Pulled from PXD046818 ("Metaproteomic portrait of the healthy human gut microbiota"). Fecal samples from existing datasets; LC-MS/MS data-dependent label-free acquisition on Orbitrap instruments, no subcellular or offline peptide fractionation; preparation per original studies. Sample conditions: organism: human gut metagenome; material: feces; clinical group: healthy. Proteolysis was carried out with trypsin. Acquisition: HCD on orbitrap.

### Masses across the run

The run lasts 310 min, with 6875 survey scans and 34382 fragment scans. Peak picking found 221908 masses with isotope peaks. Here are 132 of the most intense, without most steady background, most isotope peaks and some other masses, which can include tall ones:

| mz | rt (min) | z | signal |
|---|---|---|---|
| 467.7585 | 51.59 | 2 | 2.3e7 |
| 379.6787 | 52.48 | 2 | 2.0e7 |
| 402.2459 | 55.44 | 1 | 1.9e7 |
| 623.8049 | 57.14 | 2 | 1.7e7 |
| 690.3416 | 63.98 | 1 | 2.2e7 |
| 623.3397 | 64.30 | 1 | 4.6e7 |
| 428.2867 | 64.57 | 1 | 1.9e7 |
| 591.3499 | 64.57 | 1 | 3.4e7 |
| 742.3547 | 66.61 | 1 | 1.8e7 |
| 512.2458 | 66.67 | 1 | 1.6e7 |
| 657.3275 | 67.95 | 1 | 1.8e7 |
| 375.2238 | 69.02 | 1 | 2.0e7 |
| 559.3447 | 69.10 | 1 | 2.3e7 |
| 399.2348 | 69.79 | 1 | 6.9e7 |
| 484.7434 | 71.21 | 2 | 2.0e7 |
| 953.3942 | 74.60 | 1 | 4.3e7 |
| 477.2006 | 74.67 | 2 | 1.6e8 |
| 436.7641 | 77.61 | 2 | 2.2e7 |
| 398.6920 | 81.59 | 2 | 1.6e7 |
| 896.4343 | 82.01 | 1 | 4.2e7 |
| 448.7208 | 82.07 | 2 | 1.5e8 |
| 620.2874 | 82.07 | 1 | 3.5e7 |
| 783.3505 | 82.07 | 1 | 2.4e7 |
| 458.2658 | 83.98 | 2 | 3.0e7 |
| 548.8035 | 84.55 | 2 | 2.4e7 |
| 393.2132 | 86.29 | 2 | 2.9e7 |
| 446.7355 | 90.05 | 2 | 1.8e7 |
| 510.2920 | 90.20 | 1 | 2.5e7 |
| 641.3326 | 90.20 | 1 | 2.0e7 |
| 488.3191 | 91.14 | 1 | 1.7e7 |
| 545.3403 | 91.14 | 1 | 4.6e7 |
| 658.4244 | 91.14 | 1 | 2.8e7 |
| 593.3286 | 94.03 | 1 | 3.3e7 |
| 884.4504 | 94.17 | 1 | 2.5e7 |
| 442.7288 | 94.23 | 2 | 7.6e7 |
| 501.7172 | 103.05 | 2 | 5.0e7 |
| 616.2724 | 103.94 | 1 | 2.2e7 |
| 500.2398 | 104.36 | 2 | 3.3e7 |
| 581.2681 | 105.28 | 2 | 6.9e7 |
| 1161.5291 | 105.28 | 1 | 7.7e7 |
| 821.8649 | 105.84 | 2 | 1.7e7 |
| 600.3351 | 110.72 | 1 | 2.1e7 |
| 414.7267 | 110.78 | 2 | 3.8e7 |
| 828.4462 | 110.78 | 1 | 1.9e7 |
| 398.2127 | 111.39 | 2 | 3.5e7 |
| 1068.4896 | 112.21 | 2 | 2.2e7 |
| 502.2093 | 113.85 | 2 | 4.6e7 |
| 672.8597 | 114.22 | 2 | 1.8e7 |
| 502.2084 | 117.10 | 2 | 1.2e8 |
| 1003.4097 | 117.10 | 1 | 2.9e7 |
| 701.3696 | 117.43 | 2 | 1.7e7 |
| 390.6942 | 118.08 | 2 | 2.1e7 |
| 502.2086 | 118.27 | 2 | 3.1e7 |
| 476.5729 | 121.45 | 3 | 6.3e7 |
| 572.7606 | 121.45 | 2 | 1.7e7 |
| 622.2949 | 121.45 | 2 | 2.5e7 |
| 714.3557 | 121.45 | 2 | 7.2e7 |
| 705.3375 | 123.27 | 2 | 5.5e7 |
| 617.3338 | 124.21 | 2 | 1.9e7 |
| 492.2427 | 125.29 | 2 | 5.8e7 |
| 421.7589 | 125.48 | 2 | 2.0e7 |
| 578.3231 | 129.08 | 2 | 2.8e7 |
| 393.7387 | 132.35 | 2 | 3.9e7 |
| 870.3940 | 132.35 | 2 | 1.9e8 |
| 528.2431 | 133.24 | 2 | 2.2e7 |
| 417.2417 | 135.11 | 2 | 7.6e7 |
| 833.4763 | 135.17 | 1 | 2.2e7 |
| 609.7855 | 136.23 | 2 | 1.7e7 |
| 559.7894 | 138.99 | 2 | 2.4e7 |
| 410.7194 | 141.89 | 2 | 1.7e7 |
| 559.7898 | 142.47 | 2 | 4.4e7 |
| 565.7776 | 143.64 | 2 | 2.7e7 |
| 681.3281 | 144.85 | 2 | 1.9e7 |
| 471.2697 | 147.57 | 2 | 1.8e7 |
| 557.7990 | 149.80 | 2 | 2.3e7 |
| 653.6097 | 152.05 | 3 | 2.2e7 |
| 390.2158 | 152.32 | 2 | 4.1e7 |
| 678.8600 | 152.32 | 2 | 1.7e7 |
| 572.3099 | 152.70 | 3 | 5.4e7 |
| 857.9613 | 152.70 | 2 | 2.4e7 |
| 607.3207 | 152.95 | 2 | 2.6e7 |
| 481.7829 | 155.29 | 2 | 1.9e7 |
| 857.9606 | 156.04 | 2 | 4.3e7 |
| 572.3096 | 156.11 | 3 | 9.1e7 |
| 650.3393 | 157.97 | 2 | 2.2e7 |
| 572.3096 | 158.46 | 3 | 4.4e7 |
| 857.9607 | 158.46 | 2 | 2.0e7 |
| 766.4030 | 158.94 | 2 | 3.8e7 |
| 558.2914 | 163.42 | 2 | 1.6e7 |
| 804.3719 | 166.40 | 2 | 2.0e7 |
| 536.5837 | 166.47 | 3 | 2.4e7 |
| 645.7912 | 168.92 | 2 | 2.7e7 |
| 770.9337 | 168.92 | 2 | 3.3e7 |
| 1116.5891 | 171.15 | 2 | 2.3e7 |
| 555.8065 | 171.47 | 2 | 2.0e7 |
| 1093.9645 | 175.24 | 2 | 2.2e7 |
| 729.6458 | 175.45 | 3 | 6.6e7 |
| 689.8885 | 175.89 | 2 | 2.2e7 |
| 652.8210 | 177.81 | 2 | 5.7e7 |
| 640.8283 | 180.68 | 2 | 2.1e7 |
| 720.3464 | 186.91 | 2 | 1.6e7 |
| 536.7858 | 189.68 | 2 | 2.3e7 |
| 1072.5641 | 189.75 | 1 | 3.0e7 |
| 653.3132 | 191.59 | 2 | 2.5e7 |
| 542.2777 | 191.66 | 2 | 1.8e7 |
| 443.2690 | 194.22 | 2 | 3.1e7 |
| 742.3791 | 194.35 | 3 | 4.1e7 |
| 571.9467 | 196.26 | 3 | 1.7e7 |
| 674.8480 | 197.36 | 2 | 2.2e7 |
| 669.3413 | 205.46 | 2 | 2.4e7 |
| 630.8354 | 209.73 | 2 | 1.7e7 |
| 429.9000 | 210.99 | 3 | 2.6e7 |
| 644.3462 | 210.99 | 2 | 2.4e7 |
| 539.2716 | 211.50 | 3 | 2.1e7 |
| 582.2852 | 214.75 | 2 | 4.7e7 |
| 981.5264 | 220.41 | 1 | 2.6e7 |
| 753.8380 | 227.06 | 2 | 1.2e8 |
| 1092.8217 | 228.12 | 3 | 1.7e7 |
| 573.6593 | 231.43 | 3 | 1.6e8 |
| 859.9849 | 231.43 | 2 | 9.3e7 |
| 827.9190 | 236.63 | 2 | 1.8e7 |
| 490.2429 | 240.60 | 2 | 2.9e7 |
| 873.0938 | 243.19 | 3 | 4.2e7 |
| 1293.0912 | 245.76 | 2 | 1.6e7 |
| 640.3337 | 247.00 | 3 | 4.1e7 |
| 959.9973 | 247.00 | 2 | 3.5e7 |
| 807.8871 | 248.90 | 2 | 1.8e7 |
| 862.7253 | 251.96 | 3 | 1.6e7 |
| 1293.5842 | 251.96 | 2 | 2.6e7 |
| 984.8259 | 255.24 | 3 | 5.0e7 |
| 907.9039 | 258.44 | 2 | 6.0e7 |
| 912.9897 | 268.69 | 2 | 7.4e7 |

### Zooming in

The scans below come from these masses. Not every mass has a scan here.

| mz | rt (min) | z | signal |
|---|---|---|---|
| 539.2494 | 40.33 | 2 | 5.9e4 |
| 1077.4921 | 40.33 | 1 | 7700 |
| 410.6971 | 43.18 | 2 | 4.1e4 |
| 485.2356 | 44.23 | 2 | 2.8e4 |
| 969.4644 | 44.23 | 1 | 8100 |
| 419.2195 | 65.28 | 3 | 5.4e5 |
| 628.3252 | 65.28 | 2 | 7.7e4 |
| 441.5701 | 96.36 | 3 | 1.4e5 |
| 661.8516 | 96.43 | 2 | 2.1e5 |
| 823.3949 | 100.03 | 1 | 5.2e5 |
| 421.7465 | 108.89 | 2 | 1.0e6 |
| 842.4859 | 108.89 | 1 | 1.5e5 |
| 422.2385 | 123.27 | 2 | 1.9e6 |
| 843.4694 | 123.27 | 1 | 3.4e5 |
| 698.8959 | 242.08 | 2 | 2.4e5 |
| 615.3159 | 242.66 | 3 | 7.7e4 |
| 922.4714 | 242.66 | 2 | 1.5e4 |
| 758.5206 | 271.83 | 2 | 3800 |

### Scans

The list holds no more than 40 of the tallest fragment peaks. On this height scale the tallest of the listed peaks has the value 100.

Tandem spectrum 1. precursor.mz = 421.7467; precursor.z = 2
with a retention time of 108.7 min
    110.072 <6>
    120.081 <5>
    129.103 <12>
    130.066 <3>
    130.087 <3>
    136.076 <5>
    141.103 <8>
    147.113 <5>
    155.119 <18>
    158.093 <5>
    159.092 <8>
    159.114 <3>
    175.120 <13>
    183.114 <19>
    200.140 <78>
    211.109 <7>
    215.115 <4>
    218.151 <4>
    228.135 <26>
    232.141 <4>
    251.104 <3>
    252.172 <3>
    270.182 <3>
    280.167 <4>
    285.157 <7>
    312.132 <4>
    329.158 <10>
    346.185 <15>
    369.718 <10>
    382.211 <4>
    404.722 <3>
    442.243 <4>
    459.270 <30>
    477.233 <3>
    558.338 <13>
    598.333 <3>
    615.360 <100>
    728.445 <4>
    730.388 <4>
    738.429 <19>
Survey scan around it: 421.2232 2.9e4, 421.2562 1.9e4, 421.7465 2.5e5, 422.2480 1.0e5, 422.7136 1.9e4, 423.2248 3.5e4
Top candidate: NLGVINGR
P(correct): 0.99
Fragment matches: 158.093 = y1-NH3, 175.120 = y1, 200.140 = a2, 211.109 = b2-NH3, 215.115 = y2-NH3, 228.135 = b2, 232.141 = y2, 270.182 = int. LGV, 285.157 = b3, 329.158 = y3-NH3, 346.185 = y3, 442.243 = y4-NH3, 459.270 = y4, 558.338 = y5, 598.333 = y6-NH3, 615.360 = y6, 728.445 = y7

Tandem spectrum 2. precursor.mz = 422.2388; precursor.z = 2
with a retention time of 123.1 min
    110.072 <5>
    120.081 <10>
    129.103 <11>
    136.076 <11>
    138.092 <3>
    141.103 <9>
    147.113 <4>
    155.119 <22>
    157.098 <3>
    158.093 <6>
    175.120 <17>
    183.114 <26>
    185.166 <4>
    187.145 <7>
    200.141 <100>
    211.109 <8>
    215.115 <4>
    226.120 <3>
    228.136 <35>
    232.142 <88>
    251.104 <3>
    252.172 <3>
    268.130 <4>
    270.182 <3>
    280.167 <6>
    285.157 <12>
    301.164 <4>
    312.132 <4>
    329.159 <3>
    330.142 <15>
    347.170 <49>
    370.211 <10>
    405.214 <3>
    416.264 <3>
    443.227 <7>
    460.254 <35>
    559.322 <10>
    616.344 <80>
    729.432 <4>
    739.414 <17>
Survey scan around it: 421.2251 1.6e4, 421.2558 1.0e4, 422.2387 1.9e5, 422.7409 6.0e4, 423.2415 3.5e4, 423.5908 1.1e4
Against scan 1, this peptide measures about 0.98 Da heavier. The peaks in common include that scan's b2, b3, y1 and y2. Moved by the same mass: scan 1's y3 to 347.170, y4 to 460.254, y5 to 559.322, y6 to 616.344, y7 to 729.432.
Top candidate: NLGVIN(deam)GR
P(correct): 0.99
Fragment matches: 129.103 = int. GV-CO, 157.098 = int. GV, 158.093 = y1-NH3, 175.120 = y1, 200.141 = a2, 211.109 = b2-NH3, 215.115 = y2-NH3, 228.136 = b2, 232.142 = y2, 268.130 = b3-NH3, 270.182 = int. LGV, 280.167 = y5^2, 285.157 = b3, 329.159 = y3-H2O, 330.142 = y3-NH3, 347.170 = y3, 443.227 = y4-NH3, 460.254 = y4, 559.322 = y5, 616.344 = y6, 729.432 = y7

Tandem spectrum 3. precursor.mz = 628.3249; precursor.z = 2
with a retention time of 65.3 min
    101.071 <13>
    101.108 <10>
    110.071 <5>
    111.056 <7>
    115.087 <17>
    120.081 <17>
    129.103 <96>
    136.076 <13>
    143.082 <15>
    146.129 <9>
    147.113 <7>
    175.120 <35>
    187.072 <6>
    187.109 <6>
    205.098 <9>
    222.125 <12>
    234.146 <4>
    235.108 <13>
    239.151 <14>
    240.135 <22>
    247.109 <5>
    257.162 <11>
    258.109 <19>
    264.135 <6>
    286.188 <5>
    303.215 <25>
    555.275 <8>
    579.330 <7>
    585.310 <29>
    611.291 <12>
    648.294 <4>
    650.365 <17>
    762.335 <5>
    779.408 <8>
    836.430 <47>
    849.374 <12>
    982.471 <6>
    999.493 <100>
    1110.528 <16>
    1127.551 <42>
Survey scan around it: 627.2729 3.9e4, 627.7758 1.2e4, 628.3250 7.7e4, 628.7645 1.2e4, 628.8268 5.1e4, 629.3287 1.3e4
Top candidate: KQYGEAFEKR
P(correct): 0.99
Fragment matches: 101.071 = imm Q, 101.108 = a1, 120.081 = imm F, 136.076 = imm Y, 175.120 = y1, 187.072 = int. GE, 239.151 = b2-H2O, 240.135 = b2-NH3, 257.162 = b2, 258.109 = int. GEA, 286.188 = y2-NH3, 303.215 = y2, 555.275 = y9-H2O^2, 579.330 = y4, 650.365 = y5, 779.408 = y6, 836.430 = y7, 982.471 = y8-NH3, 999.493 = y8, 1110.528 = y9-NH3, 1127.551 = y9

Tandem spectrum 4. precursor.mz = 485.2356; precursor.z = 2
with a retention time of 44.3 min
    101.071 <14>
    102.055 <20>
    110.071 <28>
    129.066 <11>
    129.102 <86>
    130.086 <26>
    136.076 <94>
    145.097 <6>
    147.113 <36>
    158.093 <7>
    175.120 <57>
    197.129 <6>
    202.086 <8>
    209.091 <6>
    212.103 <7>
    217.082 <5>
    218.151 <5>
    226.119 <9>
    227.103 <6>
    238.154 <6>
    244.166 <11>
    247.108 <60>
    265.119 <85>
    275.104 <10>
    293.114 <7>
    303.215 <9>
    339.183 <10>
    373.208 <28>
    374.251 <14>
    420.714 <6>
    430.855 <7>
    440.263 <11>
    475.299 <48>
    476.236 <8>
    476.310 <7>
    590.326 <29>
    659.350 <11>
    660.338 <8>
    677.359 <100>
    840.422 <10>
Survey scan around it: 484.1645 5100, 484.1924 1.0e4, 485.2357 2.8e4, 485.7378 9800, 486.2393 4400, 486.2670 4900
Top candidate: EYSDTAKR
P(correct): 0.99
Fragment matches: 102.055 = a1, 136.076 = imm Y, 158.093 = y1-NH3, 175.120 = y1, 217.082 = int. DT, 238.154 = y4^2, 265.119 = a2, 275.104 = b2-H2O, 293.114 = b2, 303.215 = y2, 339.183 = y6^2, 374.251 = y3, 420.714 = y7^2, 475.299 = y4, 476.236 = precursor-H2O^2, 590.326 = y5, 659.350 = y6-H2O, 660.338 = y6-NH3, 677.359 = y6, 840.422 = y7

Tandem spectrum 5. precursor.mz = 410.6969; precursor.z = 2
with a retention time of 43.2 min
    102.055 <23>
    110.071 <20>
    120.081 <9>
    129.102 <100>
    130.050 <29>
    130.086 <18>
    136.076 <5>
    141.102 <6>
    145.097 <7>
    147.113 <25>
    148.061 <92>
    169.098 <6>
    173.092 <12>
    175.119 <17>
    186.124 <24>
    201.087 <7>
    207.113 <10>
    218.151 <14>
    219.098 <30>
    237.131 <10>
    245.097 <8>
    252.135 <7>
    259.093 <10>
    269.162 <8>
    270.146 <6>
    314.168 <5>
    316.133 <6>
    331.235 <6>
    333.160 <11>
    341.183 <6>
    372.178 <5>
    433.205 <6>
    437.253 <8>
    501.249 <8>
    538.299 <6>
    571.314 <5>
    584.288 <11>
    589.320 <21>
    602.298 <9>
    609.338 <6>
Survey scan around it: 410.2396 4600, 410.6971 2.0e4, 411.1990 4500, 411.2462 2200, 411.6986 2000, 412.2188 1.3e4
Top candidate: GKM(ox)PATAE
P(correct): 0.99
Fragment matches: 102.055 = imm E, 130.050 = y1-H2O, 148.061 = y1, 169.098 = b2-NH3, 186.124 = b2, 201.087 = y2-H2O, 219.098 = y2, 252.135 = int. PAT-H2O, 269.162 = b3-CH4SO, 270.146 = int. PAT, 316.133 = b3-NH3, 333.160 = b3, 341.183 = int. PATA, 437.253 = b5-CH4SO, 501.249 = b5, 538.299 = b6-CH4SO, 584.288 = b6-H2O, 602.298 = b6, 609.338 = b7-CH4SO

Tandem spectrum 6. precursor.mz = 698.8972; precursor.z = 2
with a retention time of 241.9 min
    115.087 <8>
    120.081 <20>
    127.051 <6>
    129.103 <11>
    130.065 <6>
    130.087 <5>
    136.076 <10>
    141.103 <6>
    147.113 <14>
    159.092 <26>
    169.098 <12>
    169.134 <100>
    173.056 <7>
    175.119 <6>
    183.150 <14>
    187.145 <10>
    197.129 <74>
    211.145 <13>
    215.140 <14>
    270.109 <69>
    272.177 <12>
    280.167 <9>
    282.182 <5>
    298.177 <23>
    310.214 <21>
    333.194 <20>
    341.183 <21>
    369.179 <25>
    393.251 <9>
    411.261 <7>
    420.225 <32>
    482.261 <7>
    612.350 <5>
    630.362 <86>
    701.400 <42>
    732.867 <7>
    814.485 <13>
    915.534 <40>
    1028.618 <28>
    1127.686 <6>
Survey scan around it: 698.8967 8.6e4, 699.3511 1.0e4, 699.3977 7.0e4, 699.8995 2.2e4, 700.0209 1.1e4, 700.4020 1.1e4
Top candidate: GDPVITIAPLSWK
P(correct): 0.99
Fragment matches: 129.103 = y1-H2O, 130.087 = y1-NH3, 141.103 = int. AP-CO, 147.113 = y1, 159.092 = imm W, 169.098 = int. AP, 169.134 = int. PV-CO, 173.056 = b2, 183.150 = int. PL-CO, 187.145 = int. IT-CO, 197.129 = int. PV, 211.145 = int. PL, 215.140 = int. IT, 270.109 = b3, 280.167 = int. PLS-H2O, 282.182 = int. IAP, 298.177 = int. PLS, 310.214 = int. PVI, 333.194 = y2, 341.183 = a4, 369.179 = b4, 411.261 = int. PVIT, 420.225 = y3, 482.261 = b5, 612.350 = y5-H2O, 630.362 = y5, 701.400 = y6, 814.485 = y7, 915.534 = y8, 1028.618 = y9, 1127.686 = y10

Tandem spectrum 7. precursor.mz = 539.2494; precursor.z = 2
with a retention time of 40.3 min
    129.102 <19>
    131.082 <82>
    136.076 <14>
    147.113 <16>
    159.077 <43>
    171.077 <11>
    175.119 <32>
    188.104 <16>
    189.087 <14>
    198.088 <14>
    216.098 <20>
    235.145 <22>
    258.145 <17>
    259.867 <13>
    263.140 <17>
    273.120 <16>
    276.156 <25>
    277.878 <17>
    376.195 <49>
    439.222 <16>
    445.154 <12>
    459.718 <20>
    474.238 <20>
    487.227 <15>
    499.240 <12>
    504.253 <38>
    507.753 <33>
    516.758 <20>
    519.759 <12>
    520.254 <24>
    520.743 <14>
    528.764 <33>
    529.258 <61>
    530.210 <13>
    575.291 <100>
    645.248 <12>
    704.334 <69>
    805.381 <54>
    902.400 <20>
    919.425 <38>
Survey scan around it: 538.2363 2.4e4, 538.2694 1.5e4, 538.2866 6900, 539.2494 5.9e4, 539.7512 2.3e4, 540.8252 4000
Top candidate: SANTEAQGSGR
P(correct): 0.99
Fragment matches: 131.082 = a2, 159.077 = b2, 175.119 = y1, 188.104 = int. NT-CO, 198.088 = int. NT-H2O, 216.098 = int. NT, 273.120 = b3, 376.195 = y4, 487.227 = y5-NH3, 504.253 = y5, 575.291 = y6, 704.334 = y7, 805.381 = y8, 902.400 = y9-NH3, 919.425 = y9

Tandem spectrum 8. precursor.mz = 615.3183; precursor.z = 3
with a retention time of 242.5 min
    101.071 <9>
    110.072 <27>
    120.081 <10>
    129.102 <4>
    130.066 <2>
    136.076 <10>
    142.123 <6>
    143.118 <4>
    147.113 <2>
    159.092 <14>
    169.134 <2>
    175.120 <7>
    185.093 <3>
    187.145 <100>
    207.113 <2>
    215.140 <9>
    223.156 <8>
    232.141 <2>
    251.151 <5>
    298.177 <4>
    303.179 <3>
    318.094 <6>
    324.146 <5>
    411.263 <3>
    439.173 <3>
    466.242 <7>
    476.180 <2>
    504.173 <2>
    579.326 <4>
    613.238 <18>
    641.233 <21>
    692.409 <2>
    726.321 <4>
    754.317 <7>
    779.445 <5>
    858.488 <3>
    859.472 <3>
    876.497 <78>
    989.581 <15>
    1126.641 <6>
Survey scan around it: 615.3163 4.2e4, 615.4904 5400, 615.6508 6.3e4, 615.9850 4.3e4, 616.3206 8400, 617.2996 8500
Top candidate: TLSDDWHIPSLLYAGR
P(correct): 0.99
Fragment matches: 110.072 = imm H, 136.076 = imm Y, 159.092 = imm W, 175.120 = y1, 185.093 = int. PS, 187.145 = a2, 215.140 = b2, 223.156 = int. HI-CO, 232.141 = y2, 251.151 = int. HI, 298.177 = int. IPS, 303.179 = y3, 318.094 = int. SDD, 324.146 = int. WH, 411.263 = int. IPSL, 439.173 = int. DWH, 466.242 = y4, 504.173 = int. SDDW, 579.326 = y5, 692.409 = y6, 779.445 = y7, 858.488 = y8-H2O, 859.472 = y8-NH3, 876.497 = y8, 989.581 = y9, 1126.641 = y10

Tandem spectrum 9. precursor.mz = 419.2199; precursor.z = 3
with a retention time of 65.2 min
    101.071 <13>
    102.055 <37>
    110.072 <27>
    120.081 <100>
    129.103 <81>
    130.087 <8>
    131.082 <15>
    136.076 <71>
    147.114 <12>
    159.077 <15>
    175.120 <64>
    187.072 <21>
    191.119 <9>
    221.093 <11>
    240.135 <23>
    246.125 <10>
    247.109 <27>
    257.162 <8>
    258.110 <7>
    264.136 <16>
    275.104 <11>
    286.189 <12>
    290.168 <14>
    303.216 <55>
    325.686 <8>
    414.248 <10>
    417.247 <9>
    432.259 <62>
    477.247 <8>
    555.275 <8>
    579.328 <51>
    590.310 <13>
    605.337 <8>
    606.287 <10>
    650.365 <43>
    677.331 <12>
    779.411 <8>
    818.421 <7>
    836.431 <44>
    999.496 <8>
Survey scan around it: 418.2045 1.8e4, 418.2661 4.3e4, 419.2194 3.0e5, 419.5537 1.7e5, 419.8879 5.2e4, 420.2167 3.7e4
Same neutral mass as scan 3, in a different charge state and at about the same time. Recurring here: scan 3's b2, y1, y2, y4, y5, y6, y7 and y8.
Top candidate: KQYGEAFEKR
P(correct): 0.99
Fragment matches: 101.071 = imm Q, 102.055 = imm E, 120.081 = imm F, 136.076 = imm Y, 159.077 = int. GE-CO, 175.120 = y1, 187.072 = int. GE, 221.093 = int. YG, 240.135 = b2-NH3, 257.162 = b2, 258.110 = int. GEA, 286.189 = y2-NH3, 290.168 = y4^2, 303.216 = y2, 325.686 = y5^2, 414.248 = y3-H2O, 432.259 = y3, 477.247 = b4, 555.275 = y9-H2O^2, 579.328 = y4, 606.287 = b5, 650.365 = y5, 677.331 = b6, 779.411 = y6, 818.421 = y7-H2O, 836.431 = y7, 999.496 = y8

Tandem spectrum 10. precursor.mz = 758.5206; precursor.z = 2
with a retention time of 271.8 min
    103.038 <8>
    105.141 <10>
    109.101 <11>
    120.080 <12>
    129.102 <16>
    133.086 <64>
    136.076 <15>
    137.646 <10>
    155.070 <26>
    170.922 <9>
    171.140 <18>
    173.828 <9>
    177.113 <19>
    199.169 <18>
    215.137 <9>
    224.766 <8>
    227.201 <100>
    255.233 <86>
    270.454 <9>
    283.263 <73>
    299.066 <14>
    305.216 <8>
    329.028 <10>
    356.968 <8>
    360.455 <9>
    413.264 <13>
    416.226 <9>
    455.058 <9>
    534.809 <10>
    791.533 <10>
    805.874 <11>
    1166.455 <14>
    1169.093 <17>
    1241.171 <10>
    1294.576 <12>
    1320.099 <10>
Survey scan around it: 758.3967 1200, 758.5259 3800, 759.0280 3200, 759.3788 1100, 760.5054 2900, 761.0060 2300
Top candidate: no peptide assigned

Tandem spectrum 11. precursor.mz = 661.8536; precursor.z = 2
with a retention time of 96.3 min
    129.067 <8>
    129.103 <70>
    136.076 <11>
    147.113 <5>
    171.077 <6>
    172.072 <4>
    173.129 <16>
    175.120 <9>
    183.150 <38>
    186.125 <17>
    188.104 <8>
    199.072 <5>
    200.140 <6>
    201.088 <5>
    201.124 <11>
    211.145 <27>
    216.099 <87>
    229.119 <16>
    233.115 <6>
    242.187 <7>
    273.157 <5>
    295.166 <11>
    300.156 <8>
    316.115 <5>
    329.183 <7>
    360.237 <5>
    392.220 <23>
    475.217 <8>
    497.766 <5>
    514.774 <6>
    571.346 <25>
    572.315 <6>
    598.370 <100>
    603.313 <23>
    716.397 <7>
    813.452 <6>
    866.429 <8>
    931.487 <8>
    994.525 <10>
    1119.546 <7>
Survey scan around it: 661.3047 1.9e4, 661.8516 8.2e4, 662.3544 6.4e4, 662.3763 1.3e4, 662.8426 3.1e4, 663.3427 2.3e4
Top candidate: TNIKDSSGKPLY
P(correct): 0.99
Fragment matches: 136.076 = imm Y, 188.104 = a2, 199.072 = b2-NH3, 216.099 = b2, 273.157 = int. SGK, 295.166 = y2, 329.183 = b3, 392.220 = y3, 497.766 = y9^2, 514.774 = b10^2, 866.429 = y8, 931.487 = b9, 994.525 = y9

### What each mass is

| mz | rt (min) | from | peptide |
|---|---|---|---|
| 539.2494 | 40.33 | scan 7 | SANTEAQGSGR |
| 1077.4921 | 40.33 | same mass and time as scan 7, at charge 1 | SANTEAQGSGR |
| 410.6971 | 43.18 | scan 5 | GKM(ox)PATAE |
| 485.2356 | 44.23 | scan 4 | EYSDTAKR |
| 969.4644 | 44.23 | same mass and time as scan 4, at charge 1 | EYSDTAKR |
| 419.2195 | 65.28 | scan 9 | KQYGEAFEKR |
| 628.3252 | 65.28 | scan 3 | KQYGEAFEKR |
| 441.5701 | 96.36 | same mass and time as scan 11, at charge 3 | TNIKDSSGKPLY |
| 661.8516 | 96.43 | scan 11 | TNIKDSSGKPLY |
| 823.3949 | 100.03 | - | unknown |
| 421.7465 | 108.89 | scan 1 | NLGVINGR |
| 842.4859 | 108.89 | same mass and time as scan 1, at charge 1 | NLGVINGR |
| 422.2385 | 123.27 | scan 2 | NLGVIN(deam)GR |
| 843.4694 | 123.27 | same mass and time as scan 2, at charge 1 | NLGVIN(deam)GR |
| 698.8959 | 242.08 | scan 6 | GDPVITIAPLSWK |
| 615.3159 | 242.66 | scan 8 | TLSDDWHIPSLLYAGR |
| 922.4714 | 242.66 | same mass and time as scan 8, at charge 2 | TLSDDWHIPSLLYAGR |
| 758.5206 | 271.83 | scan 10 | unknown |